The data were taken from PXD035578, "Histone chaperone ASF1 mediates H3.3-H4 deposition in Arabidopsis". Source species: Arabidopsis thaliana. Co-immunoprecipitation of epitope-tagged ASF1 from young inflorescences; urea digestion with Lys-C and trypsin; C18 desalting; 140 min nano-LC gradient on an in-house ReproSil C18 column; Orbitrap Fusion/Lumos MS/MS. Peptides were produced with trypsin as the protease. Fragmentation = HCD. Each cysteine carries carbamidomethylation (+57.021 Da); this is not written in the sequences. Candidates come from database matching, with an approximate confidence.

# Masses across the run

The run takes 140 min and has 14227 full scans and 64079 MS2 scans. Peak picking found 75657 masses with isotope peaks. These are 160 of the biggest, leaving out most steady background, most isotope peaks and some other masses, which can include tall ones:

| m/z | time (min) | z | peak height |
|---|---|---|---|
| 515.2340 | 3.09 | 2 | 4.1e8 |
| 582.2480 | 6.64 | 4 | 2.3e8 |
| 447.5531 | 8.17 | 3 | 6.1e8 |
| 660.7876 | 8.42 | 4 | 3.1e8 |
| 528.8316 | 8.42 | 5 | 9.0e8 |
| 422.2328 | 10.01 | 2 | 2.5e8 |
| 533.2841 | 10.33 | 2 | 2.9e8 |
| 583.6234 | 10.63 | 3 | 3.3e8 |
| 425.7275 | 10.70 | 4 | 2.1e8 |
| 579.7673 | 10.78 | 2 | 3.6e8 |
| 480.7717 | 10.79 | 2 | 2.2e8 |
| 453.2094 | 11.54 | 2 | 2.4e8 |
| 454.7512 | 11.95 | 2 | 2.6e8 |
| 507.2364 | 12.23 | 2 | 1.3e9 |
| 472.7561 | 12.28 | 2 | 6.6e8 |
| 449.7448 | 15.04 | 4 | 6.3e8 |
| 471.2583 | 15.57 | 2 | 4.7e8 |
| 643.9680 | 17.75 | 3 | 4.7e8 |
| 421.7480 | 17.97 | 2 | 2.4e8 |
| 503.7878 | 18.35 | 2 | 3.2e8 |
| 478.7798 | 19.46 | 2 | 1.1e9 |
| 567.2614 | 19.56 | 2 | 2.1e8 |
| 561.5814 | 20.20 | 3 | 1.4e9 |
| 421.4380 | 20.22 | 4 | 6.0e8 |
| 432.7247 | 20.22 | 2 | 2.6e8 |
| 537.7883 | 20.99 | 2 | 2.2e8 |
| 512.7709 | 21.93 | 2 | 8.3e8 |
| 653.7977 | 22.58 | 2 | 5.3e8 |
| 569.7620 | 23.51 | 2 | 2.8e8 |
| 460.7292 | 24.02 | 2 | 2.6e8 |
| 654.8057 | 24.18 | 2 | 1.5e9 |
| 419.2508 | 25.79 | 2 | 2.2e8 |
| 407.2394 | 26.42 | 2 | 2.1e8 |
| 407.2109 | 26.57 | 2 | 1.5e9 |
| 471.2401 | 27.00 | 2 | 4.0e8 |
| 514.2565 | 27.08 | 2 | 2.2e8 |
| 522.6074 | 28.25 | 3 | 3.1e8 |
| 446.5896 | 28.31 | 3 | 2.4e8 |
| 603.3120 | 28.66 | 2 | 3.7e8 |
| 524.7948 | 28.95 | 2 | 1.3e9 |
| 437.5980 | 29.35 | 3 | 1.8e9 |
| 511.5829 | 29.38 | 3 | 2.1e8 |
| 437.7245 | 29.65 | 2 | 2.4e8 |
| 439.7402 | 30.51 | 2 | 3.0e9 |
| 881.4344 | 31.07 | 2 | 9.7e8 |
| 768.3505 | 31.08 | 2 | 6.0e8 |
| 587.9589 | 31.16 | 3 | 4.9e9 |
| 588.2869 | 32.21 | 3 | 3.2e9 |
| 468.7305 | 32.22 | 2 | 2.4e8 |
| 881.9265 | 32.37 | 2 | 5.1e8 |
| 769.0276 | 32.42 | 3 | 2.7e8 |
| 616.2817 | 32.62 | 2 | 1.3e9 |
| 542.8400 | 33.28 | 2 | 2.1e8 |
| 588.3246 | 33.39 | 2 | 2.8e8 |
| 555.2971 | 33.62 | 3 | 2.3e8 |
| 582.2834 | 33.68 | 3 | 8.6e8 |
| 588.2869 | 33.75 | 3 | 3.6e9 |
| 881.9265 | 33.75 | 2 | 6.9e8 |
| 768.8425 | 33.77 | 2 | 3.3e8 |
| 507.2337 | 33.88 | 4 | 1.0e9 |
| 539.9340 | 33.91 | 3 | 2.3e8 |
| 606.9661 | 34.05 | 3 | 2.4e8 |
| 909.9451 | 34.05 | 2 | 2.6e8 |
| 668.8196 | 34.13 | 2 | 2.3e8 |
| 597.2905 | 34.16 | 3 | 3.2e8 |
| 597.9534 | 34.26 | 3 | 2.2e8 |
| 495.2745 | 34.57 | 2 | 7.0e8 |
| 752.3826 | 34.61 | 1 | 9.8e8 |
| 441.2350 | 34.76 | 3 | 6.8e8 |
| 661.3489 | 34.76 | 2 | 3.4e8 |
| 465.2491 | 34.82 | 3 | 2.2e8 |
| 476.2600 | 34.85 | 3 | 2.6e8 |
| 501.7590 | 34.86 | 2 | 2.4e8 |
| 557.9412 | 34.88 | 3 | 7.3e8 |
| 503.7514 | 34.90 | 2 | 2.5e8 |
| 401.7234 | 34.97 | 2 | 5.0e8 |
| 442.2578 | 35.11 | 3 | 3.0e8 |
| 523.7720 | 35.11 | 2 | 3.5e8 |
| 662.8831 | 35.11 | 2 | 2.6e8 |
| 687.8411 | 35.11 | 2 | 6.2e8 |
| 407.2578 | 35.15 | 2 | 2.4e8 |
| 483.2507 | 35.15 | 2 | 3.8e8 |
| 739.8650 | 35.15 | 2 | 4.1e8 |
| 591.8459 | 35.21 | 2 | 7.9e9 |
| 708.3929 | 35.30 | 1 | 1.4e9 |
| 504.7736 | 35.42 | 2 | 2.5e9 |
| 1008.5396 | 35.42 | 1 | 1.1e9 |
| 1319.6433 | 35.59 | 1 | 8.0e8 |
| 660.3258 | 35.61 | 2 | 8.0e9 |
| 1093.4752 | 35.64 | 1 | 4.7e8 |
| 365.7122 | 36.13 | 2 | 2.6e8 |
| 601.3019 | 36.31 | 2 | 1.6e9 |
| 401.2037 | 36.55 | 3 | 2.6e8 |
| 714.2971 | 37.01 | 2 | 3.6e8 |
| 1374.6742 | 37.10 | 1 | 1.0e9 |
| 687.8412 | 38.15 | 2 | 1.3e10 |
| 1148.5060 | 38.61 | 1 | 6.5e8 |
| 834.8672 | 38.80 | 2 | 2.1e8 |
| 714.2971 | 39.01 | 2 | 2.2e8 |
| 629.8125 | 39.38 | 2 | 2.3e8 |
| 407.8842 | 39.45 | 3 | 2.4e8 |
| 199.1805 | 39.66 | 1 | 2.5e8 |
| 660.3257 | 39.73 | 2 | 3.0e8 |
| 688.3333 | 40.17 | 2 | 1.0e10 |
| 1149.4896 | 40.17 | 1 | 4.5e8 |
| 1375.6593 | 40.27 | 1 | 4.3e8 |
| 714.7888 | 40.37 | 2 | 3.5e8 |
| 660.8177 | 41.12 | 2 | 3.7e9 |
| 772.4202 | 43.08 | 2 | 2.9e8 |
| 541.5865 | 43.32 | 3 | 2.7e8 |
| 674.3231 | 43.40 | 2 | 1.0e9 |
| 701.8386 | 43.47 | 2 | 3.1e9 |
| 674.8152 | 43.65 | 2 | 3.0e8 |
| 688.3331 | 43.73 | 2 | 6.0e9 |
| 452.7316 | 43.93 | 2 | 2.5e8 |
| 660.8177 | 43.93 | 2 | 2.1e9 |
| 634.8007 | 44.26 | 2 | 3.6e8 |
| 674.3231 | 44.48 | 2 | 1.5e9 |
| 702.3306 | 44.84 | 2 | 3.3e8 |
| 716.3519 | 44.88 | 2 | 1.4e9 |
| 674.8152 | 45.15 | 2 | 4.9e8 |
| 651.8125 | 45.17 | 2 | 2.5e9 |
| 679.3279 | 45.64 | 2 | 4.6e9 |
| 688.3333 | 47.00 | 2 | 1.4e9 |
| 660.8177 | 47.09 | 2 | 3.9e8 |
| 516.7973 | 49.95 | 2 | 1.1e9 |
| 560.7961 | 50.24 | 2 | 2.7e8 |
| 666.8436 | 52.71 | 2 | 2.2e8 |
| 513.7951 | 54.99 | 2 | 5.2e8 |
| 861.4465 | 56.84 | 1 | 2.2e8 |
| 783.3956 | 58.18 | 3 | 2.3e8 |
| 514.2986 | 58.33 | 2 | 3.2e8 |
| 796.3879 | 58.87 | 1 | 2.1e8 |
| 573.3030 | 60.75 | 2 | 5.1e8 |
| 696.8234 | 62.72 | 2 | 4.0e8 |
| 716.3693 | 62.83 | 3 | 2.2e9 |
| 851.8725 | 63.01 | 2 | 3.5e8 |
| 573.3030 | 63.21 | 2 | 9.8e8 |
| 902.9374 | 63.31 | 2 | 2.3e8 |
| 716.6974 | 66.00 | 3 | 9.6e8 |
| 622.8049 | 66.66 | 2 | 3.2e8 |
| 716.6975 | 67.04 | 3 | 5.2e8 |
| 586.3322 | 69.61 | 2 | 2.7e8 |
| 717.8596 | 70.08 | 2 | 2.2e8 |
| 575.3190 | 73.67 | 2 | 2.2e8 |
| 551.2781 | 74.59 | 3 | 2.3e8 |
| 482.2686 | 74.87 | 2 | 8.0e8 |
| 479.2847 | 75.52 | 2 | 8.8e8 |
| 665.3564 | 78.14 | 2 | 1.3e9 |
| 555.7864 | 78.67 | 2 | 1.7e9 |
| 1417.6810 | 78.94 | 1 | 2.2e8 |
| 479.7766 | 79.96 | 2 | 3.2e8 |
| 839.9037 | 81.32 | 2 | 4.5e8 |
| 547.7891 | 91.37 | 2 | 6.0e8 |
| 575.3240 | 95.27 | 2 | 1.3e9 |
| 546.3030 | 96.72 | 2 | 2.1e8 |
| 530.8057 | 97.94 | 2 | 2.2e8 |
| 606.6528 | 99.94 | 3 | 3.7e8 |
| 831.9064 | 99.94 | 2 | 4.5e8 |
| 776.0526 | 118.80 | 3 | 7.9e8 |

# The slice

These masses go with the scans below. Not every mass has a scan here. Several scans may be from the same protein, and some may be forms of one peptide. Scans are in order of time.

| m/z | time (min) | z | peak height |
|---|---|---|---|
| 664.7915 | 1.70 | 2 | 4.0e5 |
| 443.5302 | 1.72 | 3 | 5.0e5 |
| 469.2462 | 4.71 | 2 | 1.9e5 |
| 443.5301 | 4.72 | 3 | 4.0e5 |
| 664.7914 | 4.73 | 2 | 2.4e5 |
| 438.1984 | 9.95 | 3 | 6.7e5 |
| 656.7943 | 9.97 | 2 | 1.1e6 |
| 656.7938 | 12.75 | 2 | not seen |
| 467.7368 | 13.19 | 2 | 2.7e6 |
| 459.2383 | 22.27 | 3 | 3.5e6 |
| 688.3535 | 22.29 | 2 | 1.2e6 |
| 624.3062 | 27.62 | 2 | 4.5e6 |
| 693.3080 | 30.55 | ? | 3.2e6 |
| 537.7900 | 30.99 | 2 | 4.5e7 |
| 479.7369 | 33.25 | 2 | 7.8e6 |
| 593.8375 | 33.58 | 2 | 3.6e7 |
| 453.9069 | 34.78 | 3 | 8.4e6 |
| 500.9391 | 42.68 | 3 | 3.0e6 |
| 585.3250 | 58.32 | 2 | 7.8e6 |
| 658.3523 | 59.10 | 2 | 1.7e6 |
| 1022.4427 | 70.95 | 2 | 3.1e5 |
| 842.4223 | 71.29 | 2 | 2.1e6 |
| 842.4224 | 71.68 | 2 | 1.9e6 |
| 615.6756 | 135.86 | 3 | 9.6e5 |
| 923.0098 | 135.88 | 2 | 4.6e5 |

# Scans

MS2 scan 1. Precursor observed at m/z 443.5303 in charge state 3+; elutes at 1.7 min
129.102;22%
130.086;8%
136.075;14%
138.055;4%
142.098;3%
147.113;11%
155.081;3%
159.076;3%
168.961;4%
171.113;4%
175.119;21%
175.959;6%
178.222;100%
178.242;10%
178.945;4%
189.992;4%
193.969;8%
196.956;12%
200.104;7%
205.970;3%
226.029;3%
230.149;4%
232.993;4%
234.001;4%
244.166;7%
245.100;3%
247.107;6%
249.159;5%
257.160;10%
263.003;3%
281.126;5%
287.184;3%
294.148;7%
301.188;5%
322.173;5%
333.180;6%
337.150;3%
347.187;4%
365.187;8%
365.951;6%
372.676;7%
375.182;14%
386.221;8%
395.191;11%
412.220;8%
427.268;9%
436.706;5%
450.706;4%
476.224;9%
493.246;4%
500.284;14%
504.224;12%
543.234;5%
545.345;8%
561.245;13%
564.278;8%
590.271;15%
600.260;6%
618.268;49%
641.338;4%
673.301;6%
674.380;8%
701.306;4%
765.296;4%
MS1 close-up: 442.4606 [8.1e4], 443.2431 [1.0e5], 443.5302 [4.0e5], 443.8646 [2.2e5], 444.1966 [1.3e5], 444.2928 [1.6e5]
Suggested sequence: RSMEGGM[+15.9949]AQAM[+15.9949]K
Assignment confidence: high
Not ruled out: -
Ion assignments:
y1-H2O	129.102
y1-NH3	130.086
y1	147.113
y2-CH4SO	230.149
b5^2	281.126
y2	294.148
y3-CH4SO	301.188
a3	347.187
y3	365.187
b3	375.182
y4-NH3	476.224
y4	493.246
y5-CH4SO	500.284
b4	504.224
y10^2	543.234
b5	561.245
y5	564.278
a6	590.271
b6-H2O	600.260
b6	618.268
b7-CH4SO	701.306
b7	765.296

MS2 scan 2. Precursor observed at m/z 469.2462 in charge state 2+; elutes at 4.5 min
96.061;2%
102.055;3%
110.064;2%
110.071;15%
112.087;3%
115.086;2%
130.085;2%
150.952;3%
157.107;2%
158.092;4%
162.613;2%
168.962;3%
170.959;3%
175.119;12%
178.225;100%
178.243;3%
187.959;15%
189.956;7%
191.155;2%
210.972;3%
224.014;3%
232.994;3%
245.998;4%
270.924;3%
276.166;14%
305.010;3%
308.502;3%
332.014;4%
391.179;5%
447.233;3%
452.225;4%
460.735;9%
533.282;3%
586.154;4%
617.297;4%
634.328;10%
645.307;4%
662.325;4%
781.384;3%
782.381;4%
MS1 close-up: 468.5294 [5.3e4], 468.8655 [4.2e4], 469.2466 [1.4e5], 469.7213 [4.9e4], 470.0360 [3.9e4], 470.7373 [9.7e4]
Suggested sequence: RFTQETR
Assignment confidence: high
Not ruled out: -
Ion assignments:
E immonium	102.055
R-NH3 immonium	112.087
y1-H2O	157.107
y1-NH3	158.092
y1	175.119
y2	276.166
prec-NH3^2	460.735
b4	533.282
a5	634.328
b5	662.325
y6	781.384

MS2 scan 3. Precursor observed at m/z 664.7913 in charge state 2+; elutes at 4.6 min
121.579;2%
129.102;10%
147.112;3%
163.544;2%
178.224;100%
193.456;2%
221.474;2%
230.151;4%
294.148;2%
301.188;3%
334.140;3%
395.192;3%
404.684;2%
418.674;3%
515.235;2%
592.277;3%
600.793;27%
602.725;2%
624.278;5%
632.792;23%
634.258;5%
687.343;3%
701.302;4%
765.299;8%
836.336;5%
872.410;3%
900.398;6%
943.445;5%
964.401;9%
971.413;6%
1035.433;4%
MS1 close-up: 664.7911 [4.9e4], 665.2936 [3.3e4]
Same neutral mass as scan 1, in a different charge state, but 3 min later. A modification may sit on another residue here, which would move the fragments between the two sites. Recurring here: scan 1's b7, y1 and y2.
Suggested sequence: RSM[+15.9949]EGGMAQAM[+15.9949]K
Assignment confidence: fairly high
Not ruled out: -
Ion assignments:
y1-H2O	129.102
y1	147.112
y2-CH4SO	230.151
y2	294.148
y3-CH4SO	301.188
b8^2	418.674
prec-CH4SO^2	632.792
b6	634.258
b7-CH4SO	701.302
b7	765.299
b8	836.336
b9-CH4SO	900.398
b9	964.401
b10	1035.433

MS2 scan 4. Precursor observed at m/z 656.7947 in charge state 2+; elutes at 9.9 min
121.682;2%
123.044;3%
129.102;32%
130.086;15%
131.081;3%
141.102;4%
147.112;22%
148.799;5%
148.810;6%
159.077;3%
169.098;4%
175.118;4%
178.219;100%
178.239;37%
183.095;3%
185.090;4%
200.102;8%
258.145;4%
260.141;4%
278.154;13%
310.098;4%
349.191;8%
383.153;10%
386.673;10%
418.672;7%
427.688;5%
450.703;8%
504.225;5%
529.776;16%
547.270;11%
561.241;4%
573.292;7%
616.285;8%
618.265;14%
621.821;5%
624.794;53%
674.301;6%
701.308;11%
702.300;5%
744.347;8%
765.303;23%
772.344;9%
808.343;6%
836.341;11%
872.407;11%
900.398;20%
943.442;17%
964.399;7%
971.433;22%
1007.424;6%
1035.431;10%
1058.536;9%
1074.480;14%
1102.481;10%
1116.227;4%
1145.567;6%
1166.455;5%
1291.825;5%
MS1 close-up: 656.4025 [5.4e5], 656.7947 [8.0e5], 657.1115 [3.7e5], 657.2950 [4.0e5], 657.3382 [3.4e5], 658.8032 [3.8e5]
Compared with scan 3, this peptide measures about 15.99 Da lighter. Recurring here: that scan's b7, b8, b8^2, b9, b10 and y1. Shifted by that mass: scan 3's b6 to 618.265, y2 to 278.154.
Suggested sequence: RSMEGGM[+15.9949]AQAMK
Assignment confidence: high
Not ruled out: -
Ion assignments:
y1-H2O	129.102
y1-NH3	130.086
y1	147.112
y2-H2O	260.141
y2	278.154
y3	349.191
b7^2	383.153
b8^2	418.672
b4	504.225
b5	561.241
b6	618.265
prec-CH4SO^2	624.794
b7	765.303
b8-CH4SO	772.344
a8	808.343
b8	836.341
b9-CH4SO	900.398
b9	964.399
b10-CH4SO	971.433
b10	1035.431
b11-CH4SO	1102.481
b11	1166.455

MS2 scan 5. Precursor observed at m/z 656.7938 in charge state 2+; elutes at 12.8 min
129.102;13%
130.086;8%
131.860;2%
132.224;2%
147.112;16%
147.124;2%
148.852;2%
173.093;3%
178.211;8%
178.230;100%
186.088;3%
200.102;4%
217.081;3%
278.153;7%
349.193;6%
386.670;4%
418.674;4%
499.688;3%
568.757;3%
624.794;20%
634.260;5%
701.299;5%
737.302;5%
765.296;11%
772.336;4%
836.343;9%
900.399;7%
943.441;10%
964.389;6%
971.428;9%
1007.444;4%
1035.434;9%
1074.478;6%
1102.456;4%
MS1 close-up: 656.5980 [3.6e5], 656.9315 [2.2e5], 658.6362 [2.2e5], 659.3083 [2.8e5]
Same precursor as scan 4, but 3 min later. A modification may sit on another residue here, which would move the fragments between the two sites. The peaks in common include that scan's b7, b8, b8^2, b9, b10, y1, y2 and y3.
Suggested sequence: RSM[+15.9949]EGGMAQAMK
Assignment confidence: fairly high
Not ruled out: -
Ion assignments:
y1-H2O	129.102
y1-NH3	130.086
y1	147.112
y2	278.153
y3	349.193
b8^2	418.674
prec-CH4SO^2	624.794
b6	634.260
b7-CH4SO	701.299
a7	737.302
b7	765.296
b8-CH4SO	772.336
b8	836.343
b9-CH4SO	900.399
b9	964.389
b10-CH4SO	971.428
a10	1007.444
b10	1035.434

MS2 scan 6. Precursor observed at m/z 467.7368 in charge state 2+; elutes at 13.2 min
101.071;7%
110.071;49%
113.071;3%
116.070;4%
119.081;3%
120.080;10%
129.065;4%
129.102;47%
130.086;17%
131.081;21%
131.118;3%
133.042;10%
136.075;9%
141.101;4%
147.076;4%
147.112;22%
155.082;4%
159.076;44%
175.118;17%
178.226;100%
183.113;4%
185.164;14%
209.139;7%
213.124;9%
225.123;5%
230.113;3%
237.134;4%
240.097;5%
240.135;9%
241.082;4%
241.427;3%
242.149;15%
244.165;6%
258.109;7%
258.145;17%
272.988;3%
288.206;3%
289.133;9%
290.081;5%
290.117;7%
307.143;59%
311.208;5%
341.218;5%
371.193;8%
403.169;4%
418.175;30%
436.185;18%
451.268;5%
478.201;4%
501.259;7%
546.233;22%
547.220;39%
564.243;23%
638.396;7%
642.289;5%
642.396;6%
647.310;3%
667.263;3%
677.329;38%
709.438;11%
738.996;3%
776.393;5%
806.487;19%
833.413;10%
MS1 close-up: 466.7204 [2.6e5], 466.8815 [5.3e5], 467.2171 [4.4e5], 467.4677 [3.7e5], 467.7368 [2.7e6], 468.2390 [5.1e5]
Suggested sequence: TGVIQECK
Assignment confidence: high
Not ruled out: -
Ion assignments:
Q immonium	101.071
y1-H2O	129.102
y1-NH3	130.086
a2	131.081
C(cam) immonium	133.042
y1	147.112
b2	159.076
int QE-CO	230.113
int QE-H2O	240.097
b3-H2O	240.135
int IQ	242.149
int QE	258.109
b3	258.145
y2-H2O	289.133
int EC	290.081
y2-NH3	290.117
y2	307.143
int VIQ	341.218
int IQE	371.193
y3-H2O	418.175
y3	436.185
y4-H2O	546.233
y4-NH3	547.220
y4	564.243
y5	677.329
y6	776.393
y7	833.413

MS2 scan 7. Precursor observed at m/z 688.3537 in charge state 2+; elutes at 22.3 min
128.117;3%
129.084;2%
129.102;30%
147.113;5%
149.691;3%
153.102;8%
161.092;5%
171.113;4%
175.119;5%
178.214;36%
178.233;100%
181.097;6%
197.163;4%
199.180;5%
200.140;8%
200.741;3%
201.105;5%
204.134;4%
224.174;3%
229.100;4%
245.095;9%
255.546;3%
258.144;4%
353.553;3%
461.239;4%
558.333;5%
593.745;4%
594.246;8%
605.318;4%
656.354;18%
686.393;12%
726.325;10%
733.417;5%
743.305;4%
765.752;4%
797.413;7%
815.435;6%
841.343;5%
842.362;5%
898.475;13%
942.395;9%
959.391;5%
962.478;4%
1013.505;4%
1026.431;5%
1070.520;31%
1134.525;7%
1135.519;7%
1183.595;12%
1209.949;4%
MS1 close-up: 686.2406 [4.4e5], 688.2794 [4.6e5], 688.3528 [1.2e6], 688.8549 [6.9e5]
Suggested sequence: KIGDM[+15.9949]EGAAAIQR
Assignment confidence: fairly high
Not ruled out: -
Ion assignments:
y1	175.119
b2-H2O	224.174
y5	558.333
prec-CH4SO^2	656.354
y7	686.393
y8-H2O	797.413
y8	815.435
y9-CH4SO	898.475
y9	962.478
y10-CH4SO	1013.505
y11-CH4SO	1070.520
y11	1134.525
y11+i	1135.519
b12-H2O	1183.595

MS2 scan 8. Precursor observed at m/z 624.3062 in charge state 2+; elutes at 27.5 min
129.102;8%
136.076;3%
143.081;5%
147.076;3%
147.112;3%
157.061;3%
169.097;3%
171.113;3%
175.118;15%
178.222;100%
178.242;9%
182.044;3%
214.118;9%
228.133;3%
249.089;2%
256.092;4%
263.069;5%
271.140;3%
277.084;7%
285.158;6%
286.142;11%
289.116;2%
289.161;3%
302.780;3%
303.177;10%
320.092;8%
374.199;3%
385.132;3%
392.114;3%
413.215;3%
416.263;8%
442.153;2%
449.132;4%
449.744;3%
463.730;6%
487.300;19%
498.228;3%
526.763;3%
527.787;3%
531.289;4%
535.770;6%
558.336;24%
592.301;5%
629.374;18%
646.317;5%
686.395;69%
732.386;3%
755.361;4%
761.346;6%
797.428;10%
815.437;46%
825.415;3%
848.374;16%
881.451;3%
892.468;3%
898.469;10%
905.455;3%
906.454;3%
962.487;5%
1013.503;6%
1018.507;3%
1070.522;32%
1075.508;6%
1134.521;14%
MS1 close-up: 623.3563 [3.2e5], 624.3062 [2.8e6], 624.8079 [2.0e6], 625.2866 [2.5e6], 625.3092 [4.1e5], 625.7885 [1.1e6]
Against scan 7, the neutral mass is about 128.10 Da lighter. The peaks in common include scan 7's y1, y5, y7, y8 and y11.
Suggested sequence: IGDM[+15.9949]EGAAAIQR
Assignment confidence: high
Not ruled out: -
Ion assignments:
int AA	143.081
b2	171.113
y1	175.118
int AAA	214.118
int M[+15.9949]E-CO	249.089
int DM[+15.9949]	263.069
int GAAA	271.140
int M[+15.9949]E	277.084
b3	286.142
y2	303.177
int GDM[+15.9949]	320.092
int DM[+15.9949]E	392.114
y3	416.263
int GDM[+15.9949]E	449.132
y4	487.300
y5	558.336
y6	629.374
y7	686.395
y8-H2O	797.428
y8	815.437
y9-CH4SO	898.469
y10-CH4SO	1013.503
y11-CH4SO	1070.522
y11	1134.521
Likely interfering peptide: SSGGLSDDEINR/2 at m/z 625.29, with b4 289.116, y2 289.161, y4 531.289, y5 646.317, y6 761.346, y7 848.374, y10 1075.508

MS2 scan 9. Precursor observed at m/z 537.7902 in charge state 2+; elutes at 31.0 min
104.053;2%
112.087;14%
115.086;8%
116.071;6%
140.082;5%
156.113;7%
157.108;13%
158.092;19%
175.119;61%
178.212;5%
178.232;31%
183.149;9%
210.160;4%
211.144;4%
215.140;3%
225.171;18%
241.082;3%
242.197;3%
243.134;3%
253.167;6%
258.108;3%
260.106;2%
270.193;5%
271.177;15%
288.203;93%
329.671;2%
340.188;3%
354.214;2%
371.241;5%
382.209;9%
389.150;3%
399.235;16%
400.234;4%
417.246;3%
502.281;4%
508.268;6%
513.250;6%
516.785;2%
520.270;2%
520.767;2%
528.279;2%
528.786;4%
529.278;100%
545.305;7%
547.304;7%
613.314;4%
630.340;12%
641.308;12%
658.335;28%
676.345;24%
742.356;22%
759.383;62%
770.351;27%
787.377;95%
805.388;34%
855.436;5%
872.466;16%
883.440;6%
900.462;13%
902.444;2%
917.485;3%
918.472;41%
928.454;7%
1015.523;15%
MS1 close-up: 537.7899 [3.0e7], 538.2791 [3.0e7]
Suggested sequence: RLEMQELR
Assignment confidence: high
Not ruled out: -
Ion assignments:
M immonium	104.053
R-NH3 immonium	112.087
y1-H2O	157.108
y1-NH3	158.092
y1	175.119
int LE-CO	215.140
a2	242.197
int LE	243.134
b2-NH3	253.167
int QE	258.108
int MQ	260.106
b2	270.193
y2-NH3	271.177
y2	288.203
b5^2	329.671
a3	371.241
b3-NH3	382.209
int EMQ	389.150
b3	399.235
y3	417.246
b4-NH3	513.250
y4-NH3	528.279
prec-H2O^2	528.786
prec-NH3^2	529.278
y4	545.305
a5	630.340
b5-NH3	641.308
b5	658.335
y5	676.345
a6	759.383
b6-NH3	770.351
b6	787.377
y6	805.388
a7	872.466
b7-NH3	883.440
b7	900.462
y7	918.472

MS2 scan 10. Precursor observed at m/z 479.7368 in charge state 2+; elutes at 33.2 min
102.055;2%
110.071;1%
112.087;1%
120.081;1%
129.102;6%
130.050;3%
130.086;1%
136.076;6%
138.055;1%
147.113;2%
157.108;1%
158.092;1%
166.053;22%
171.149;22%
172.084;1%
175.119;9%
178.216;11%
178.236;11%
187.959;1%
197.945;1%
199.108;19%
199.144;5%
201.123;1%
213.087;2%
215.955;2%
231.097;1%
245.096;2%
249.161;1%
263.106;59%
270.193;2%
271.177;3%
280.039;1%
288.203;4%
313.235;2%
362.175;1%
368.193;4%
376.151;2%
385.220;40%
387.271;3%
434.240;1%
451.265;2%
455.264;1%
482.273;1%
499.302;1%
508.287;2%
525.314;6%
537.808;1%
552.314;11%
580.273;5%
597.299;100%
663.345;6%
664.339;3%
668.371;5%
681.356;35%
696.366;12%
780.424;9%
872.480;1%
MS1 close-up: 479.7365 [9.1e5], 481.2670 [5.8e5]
Suggested sequence: RLDPDVPM[+15.9949]
Assignment confidence: high
Not ruled out: -
Ion assignments:
y1-CH4SO	102.055
R-NH3 immonium	112.087
y1	166.053
y2-CH4SO	199.108
int DP	213.087
y2-H2O	245.096
y2	263.106
b2	270.193
y3	362.175
b3-NH3	368.193
b3	385.220
b4	482.273
b5-NH3	580.273
b5	597.299
a6	668.371
b6	696.366

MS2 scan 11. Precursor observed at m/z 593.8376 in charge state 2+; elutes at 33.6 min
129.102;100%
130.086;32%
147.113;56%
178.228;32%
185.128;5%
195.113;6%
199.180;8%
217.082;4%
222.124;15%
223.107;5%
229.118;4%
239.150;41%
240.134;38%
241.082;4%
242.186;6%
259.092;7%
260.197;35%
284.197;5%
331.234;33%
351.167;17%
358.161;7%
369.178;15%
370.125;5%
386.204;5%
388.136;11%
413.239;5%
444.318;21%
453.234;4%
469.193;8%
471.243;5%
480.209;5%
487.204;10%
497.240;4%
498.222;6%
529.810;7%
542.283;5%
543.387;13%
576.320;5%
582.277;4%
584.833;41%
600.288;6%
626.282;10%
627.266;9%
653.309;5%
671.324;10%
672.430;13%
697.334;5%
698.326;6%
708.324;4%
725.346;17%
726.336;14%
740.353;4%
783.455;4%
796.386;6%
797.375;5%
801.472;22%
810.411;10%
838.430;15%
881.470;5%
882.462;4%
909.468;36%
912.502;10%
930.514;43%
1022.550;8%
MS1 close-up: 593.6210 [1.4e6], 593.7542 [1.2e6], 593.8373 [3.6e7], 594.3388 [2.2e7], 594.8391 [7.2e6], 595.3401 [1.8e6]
Suggested sequence: QKEEEVLALK
Assignment confidence: high
Not ruled out: -
Ion assignments:
y1-H2O	129.102
y1-NH3	130.086
y1	147.113
int LA	185.128
int EV	229.118
b2-H2O	239.150
b2-NH3	240.134
int EE-H2O	241.082
y2-H2O	242.186
int EE	259.092
y2	260.197
int VLA	284.197
y3	331.234
int EEV	358.161
b3-NH3	369.178
int EEE-H2O	370.125
b3	386.204
int EEE	388.136
int EVLA	413.239
y4	444.318
int EEVL	471.243
int EEEV	487.204
b4-H2O	497.240
b4-NH3	498.222
y9^2	529.810
y5	543.387
prec-H2O^2	584.833
b5-H2O	626.282
b5-NH3	627.266
y6	672.430
b6-H2O	725.346
b6-NH3	726.336
y7-H2O	783.455
y7	801.472
b7-H2O	838.430
b8-H2O	909.468
y8-H2O	912.502
y8	930.514
b9-H2O	1022.550

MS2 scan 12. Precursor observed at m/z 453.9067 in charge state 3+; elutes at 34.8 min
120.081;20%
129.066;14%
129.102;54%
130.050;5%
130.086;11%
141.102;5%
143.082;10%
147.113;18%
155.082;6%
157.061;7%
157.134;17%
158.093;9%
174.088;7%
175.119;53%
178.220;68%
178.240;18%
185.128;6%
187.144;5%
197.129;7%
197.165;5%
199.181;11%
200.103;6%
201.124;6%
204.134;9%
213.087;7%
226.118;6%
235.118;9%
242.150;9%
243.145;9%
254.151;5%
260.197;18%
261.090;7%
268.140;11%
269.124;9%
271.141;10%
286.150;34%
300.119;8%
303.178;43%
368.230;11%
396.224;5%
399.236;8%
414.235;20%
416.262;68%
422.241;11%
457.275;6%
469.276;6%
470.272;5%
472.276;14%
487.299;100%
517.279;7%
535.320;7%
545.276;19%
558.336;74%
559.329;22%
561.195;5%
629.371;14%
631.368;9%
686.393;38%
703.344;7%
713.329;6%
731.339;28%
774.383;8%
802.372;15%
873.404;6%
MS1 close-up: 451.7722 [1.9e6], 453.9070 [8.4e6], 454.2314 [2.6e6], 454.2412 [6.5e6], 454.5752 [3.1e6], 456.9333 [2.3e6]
Against scan 7, this peptide measures about 15.99 Da lighter. Recurring here: scan 7's y1, y5 and y7.
Suggested sequence: KIGDMEGAAAIQR
Assignment confidence: high
Not ruled out: -
Ion assignments:
int GA	129.066
b3-H2O^2	141.102
int AA	143.082
int AI-CO	157.134
y1-NH3	158.093
y1	175.119
int AI	185.128
int GAA	200.103
int IQ	242.150
int ME	261.090
int GAAA	271.141
y2-NH3	286.150
y2	303.178
b4-H2O	396.224
y3-NH3	399.236
b4	414.235
y3	416.262
y4-NH3	470.272
y4	487.299
a5	517.279
b5	545.276
y5	558.336
y6	629.371
y7	686.393
a7	703.344
b7-H2O	713.329
b7	731.339
a8	774.383
b8	802.372

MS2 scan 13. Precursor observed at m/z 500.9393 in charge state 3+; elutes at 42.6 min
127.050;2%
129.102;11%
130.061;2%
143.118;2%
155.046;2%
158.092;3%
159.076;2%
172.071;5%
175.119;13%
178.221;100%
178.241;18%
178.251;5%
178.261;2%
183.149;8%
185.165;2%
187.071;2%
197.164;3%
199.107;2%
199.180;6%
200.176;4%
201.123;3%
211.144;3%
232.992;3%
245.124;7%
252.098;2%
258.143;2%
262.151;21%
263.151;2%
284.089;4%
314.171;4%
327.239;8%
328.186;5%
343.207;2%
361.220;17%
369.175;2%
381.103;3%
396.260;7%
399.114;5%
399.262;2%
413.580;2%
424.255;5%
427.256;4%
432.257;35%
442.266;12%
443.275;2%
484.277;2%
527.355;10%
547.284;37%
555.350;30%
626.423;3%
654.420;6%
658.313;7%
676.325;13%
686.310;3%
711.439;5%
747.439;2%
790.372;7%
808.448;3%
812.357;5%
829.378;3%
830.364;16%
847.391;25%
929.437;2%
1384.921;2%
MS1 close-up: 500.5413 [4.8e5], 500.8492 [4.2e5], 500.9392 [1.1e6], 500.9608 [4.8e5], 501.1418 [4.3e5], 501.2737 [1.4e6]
Suggested sequence: KVVDIVGNEDAVSR
Assignment confidence: high
Not ruled out: -
Ion assignments:
y1-NH3	158.092
int DA-CO	159.076
int GN	172.071
y1	175.119
int DA	187.071
a2	200.176
b2-NH3	211.144
y2-NH3	245.124
int AVS	258.143
y2	262.151
int VVD	314.171
b3	327.239
int VDI	328.186
y3-H2O	343.207
y3	361.220
b4-H2O	424.255
int VVDI	427.256
y4	432.257
b4	442.266
a5	527.355
y5	547.284
b5	555.350
a6	626.423
b6	654.420
y6-H2O	658.313
y6	676.325
b7	711.439
y7	790.372
y8-H2O	829.378
y8-NH3	830.364
y8	847.391
y9-NH3	929.437

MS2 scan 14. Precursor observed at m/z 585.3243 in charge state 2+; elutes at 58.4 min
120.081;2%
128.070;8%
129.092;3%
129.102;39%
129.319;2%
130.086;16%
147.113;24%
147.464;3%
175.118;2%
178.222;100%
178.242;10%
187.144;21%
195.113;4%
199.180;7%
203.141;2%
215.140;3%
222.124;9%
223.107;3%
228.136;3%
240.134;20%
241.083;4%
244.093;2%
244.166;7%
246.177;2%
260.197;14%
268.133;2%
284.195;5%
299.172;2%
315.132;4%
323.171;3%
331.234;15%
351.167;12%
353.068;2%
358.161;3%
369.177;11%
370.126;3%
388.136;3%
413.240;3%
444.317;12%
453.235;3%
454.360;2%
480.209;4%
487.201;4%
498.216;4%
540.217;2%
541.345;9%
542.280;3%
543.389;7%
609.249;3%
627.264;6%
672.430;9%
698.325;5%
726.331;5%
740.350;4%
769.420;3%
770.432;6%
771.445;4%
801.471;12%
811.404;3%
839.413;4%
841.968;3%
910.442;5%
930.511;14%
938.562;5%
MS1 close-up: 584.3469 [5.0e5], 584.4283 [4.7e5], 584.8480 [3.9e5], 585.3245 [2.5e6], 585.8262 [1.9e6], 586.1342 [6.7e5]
Against scan 11, this peptide measures about 17.03 Da lighter. Shared peaks include that scan's y1, y2, y3, y4, y5, y6, y7 and y8. Shifted by that mass: scan 11's b3 to 369.177.
Suggested sequence: [-17.0265]-QKEEEVLALK
Assignment confidence: high
Not ruled out: -
Ion assignments:
y1-H2O	129.102
y1-NH3	130.086
y1	147.113
b2-H2O	222.124
b2-NH3	223.107
b2	240.134
y2	260.197
int VLA	284.195
y3	331.234
b3-H2O	351.167
int EEV	358.161
b3	369.177
int EEE-H2O	370.126
int EEE	388.136
int EVLA	413.240
y4	444.317
b4-H2O	480.209
int EEEV	487.201
b4	498.216
y5	543.389
b5-H2O	609.249
b5	627.264
y6	672.430
b6	726.331
y7	801.471
b7	839.413
b8	910.442
y8	930.511

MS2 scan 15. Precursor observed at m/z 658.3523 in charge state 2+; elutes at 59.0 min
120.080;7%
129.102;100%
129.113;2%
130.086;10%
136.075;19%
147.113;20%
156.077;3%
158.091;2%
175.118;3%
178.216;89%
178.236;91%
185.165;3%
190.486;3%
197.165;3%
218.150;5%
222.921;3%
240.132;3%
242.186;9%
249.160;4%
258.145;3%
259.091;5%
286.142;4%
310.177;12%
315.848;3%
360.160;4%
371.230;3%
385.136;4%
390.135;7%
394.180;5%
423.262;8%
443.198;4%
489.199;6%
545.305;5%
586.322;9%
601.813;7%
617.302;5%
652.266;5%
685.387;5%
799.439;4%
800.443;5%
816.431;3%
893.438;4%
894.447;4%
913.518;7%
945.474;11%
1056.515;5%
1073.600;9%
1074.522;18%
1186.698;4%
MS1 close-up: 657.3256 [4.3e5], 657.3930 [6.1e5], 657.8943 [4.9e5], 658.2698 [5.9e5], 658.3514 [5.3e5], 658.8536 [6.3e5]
Suggested sequence: LKEEMVYLYK
Assignment confidence: high
Not ruled out: -
Ion assignments:
y1-H2O	129.102
y1-NH3	130.086
Y immonium	136.075
y1	147.113
b2	242.186
y2	310.177
int EMV	360.160
b3	371.230
int EEM	390.135
int MVY	394.180
y3	423.262
int EEMV	489.199
y4	586.322
y9^2	601.813
y5	685.387
y6	816.431
b7	893.438
b7+i	894.447
y7	945.474
y8-H2O	1056.515
y8	1074.522

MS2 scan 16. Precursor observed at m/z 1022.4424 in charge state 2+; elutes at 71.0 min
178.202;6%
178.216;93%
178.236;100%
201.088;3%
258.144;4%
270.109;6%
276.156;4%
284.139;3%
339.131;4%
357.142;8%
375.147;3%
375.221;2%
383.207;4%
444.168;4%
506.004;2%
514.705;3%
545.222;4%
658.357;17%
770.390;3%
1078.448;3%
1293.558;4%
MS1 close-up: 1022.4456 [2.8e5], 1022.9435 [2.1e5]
Suggested sequence: [+42.0106]-ASSSSTSTGDGYNEPWVEK
Assignment confidence: fairly high
Not ruled out: -
Ion assignments:
b2	201.088
y2-H2O	258.144
b3-H2O	270.109
y2	276.156
b4-H2O	357.142
b4	375.147
y3	375.221
int PWV	383.207
b5-H2O	444.168
b6-H2O	545.222
y5	658.357
y11	1293.558

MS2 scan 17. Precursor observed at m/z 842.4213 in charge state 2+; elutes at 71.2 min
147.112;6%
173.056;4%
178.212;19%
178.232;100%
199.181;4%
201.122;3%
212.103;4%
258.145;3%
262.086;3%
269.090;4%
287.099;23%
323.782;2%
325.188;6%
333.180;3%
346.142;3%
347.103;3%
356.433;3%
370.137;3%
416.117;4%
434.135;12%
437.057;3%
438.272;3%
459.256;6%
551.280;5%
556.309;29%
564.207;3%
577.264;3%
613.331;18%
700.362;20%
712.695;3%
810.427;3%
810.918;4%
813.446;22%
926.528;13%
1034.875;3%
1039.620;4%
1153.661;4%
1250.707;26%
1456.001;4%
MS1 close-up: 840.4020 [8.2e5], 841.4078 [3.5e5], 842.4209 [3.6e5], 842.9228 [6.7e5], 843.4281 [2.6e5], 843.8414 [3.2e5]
Suggested sequence: DGNM[+15.9949]PNLILSGPPGTGK
Assignment confidence: high
Not ruled out: -
Ion assignments:
y1	147.112
b2	173.056
int LS	201.122
int PN	212.103
int LSG	258.145
int NM[+15.9949]	262.086
b3-H2O	269.090
b3	287.099
int PNL	325.188
b4-CH4SO	370.137
b4-H2O	416.117
b4	434.135
int PNLI	438.272
y5	459.256
y6	556.309
y7	613.331
y8	700.362
prec-CH4SO^2	810.427
y9	813.446
y10	926.528
y11	1039.620
y12	1153.661
y13	1250.707

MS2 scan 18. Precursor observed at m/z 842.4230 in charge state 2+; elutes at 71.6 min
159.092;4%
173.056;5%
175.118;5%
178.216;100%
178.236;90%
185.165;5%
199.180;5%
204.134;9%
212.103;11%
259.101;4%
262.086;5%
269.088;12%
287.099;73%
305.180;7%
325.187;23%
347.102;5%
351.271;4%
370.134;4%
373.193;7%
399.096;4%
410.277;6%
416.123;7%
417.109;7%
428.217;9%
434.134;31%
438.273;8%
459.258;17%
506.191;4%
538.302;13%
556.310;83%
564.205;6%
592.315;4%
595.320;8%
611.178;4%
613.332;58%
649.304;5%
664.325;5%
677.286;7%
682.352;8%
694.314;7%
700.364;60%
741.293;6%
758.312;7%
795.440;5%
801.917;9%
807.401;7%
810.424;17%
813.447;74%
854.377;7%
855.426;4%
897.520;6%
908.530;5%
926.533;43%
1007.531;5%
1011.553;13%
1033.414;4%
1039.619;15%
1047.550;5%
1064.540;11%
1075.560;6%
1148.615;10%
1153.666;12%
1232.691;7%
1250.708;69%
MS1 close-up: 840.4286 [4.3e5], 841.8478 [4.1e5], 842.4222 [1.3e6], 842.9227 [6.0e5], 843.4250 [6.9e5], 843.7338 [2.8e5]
Same precursor as scan 17 and at about the same time. The peaks in common include scan 17's y6, y7, y8, y9, y10, y11, y12 and y13.
Suggested sequence: DGNM[+15.9949]PNLILSGPPGTGK
Assignment confidence: high
Not ruled out: -
Ion assignments:
b2	173.056
y2	204.134
int PN	212.103
a3	259.101
int NM[+15.9949]	262.086
b3-H2O	269.088
b3	287.099
y3	305.180
int PNL	325.187
b4-CH4SO	370.134
b4-H2O	416.123
b4-NH3	417.109
b4	434.134
int PNLI	438.273
y5	459.258
y6-H2O	538.302
y6	556.310
y7-H2O	595.320
y7	613.332
y8-H2O	682.352
b7-CH4SO	694.314
y8	700.364
b7-NH3	741.293
b7	758.312
y9-H2O	795.440
b8-CH4SO	807.401
prec-CH4SO^2	810.424
y9	813.447
b8-NH3	854.377
y10-H2O	908.530
y10	926.533
y11	1039.619
b11-CH4SO	1064.540
y12	1153.666
y13-H2O	1232.691
y13	1250.708

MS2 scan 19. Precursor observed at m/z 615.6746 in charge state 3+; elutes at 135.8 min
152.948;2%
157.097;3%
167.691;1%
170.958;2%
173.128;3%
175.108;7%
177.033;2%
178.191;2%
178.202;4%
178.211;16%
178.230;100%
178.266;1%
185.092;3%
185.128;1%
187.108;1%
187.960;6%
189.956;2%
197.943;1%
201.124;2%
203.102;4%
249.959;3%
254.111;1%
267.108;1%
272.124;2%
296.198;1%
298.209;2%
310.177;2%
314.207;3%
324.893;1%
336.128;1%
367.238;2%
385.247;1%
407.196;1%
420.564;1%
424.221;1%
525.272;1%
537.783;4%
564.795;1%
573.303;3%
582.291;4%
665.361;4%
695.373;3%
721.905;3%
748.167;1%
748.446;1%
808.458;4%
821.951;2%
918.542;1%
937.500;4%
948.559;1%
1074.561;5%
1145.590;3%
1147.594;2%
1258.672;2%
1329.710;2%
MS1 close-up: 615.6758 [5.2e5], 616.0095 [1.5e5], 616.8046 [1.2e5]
Suggested sequence: TTSILALAHELLGTNYK
Assignment confidence: high
Not ruled out: -
Ion assignments:
a2	175.108
b2-H2O	185.092
b2	203.102
b3-H2O	272.124
int SIL-H2O	296.198
y2	310.177
int SIL	314.207
int SILA	385.247
y3-NH3	407.196
y3	424.221
y4	525.272
y9^2	537.783
y10-NH3^2	564.795
y10^2	573.303
y5	582.291
y12^2	665.361
y6	695.373
y13^2	721.905
y7	808.458
y15^2	821.951
y8	937.500
y9	1074.561
y10	1145.590
y11	1258.672
y12	1329.710

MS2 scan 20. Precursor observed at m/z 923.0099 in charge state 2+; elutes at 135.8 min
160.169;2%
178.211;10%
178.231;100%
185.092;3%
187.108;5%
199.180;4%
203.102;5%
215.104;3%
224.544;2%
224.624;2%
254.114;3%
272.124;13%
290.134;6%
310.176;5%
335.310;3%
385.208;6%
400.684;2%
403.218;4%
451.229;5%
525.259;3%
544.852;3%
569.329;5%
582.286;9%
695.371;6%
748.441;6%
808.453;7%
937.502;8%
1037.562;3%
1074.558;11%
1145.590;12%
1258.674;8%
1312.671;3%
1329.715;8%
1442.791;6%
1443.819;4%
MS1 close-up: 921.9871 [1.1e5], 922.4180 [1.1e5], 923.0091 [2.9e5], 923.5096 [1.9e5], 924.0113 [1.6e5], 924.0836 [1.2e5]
The same neutral mass as scan 19, in a different charge state and at about the same time. Shared peaks include that scan's y5, y6, y7, y8, y9, y10, y11 and y12.
Suggested sequence: TTSILALAHELLGTNYK
Assignment confidence: high
Not ruled out: -
Ion assignments:
b2-H2O	185.092
b2	203.102
b3-H2O	272.124
b3	290.134
y2	310.176
b4-H2O	385.208
b4	403.218
int LAHE	451.229
b6-H2O	569.329
y5	582.286
y6	695.371
y7	808.453
y8	937.502
b10	1037.562
y9	1074.558
y10	1145.590
y11	1258.674
y12	1329.715
y13	1442.791

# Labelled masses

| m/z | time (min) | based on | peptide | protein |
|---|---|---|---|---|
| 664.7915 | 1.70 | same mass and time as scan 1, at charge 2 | RSMEGGM[+15.9949]AQAM[+15.9949]K | MGN6.19 |
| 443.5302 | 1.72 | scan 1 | RSMEGGM[+15.9949]AQAM[+15.9949]K | MGN6.19 |
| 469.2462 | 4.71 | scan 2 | RFTQETR | GHS1 |
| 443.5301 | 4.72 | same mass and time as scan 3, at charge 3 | RSM[+15.9949]EGGMAQAM[+15.9949]K | MGN6.19 |
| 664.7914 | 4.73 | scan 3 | RSM[+15.9949]EGGMAQAM[+15.9949]K | MGN6.19 |
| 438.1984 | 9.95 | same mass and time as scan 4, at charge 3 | RSMEGGM[+15.9949]AQAMK | MGN6.19 |
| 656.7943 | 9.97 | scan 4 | RSMEGGM[+15.9949]AQAMK | MGN6.19 |
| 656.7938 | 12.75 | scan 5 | RSM[+15.9949]EGGMAQAMK | MGN6.19 |
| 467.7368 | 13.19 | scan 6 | TGVIQECK | GHS1 |
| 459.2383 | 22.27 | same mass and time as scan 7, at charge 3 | KIGDM[+15.9949]EGAAAIQR | MGN6.19 |
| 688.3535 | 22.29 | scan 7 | KIGDM[+15.9949]EGAAAIQR | MGN6.19 |
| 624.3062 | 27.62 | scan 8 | IGDM[+15.9949]EGAAAIQR | MGN6.19 |
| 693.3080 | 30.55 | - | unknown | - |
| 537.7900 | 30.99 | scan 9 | RLEMQELR | MGN6.19 |
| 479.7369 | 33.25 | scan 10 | RLDPDVPM[+15.9949] | MGN6.19 |
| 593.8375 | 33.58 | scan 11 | QKEEEVLALK | MGN6.19 |
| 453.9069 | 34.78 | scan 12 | KIGDMEGAAAIQR | MGN6.19 |
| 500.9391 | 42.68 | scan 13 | KVVDIVGNEDAVSR | RFC2 |
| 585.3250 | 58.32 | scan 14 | [-17.0265]-QKEEEVLALK | MGN6.19 |
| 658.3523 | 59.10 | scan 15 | LKEEMVYLYK | MGN6.19 |
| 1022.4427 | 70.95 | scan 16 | [+42.0106]-ASSSSTSTGDGYNEPWVEK | RFC2 |
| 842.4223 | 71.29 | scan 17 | DGNM[+15.9949]PNLILSGPPGTGK | RFC2 |
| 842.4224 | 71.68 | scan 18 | DGNM[+15.9949]PNLILSGPPGTGK | RFC2 |
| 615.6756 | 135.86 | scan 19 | TTSILALAHELLGTNYK | RFC2 |
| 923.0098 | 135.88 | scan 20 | TTSILALAHELLGTNYK | RFC2 |

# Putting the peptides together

- Scans 1, 3, 4, 5, 7, 8, 9, 10, 11, 12, 14 and 15: 7 peptides of Nucleic acid-binding protein (MGN6.19, F4JXC2). These scans cover residues 286-293, 296-317 and 322-351 of its 351 residues.
- Scans 2 and 6: 2 peptides of Ribosomal protein S21 family protein (GHS1, A0A1I9LRJ3). These scans cover residues 111-118 and 149-155 of its 218 residues.
- Scans 13, 16, 17, 18, 19 and 20: 4 peptides of Replication factor C subunit 2 (RFC2, Q9CAM7). These scans cover residues 2-20, 25-38 and 45-78 of its 333 residues.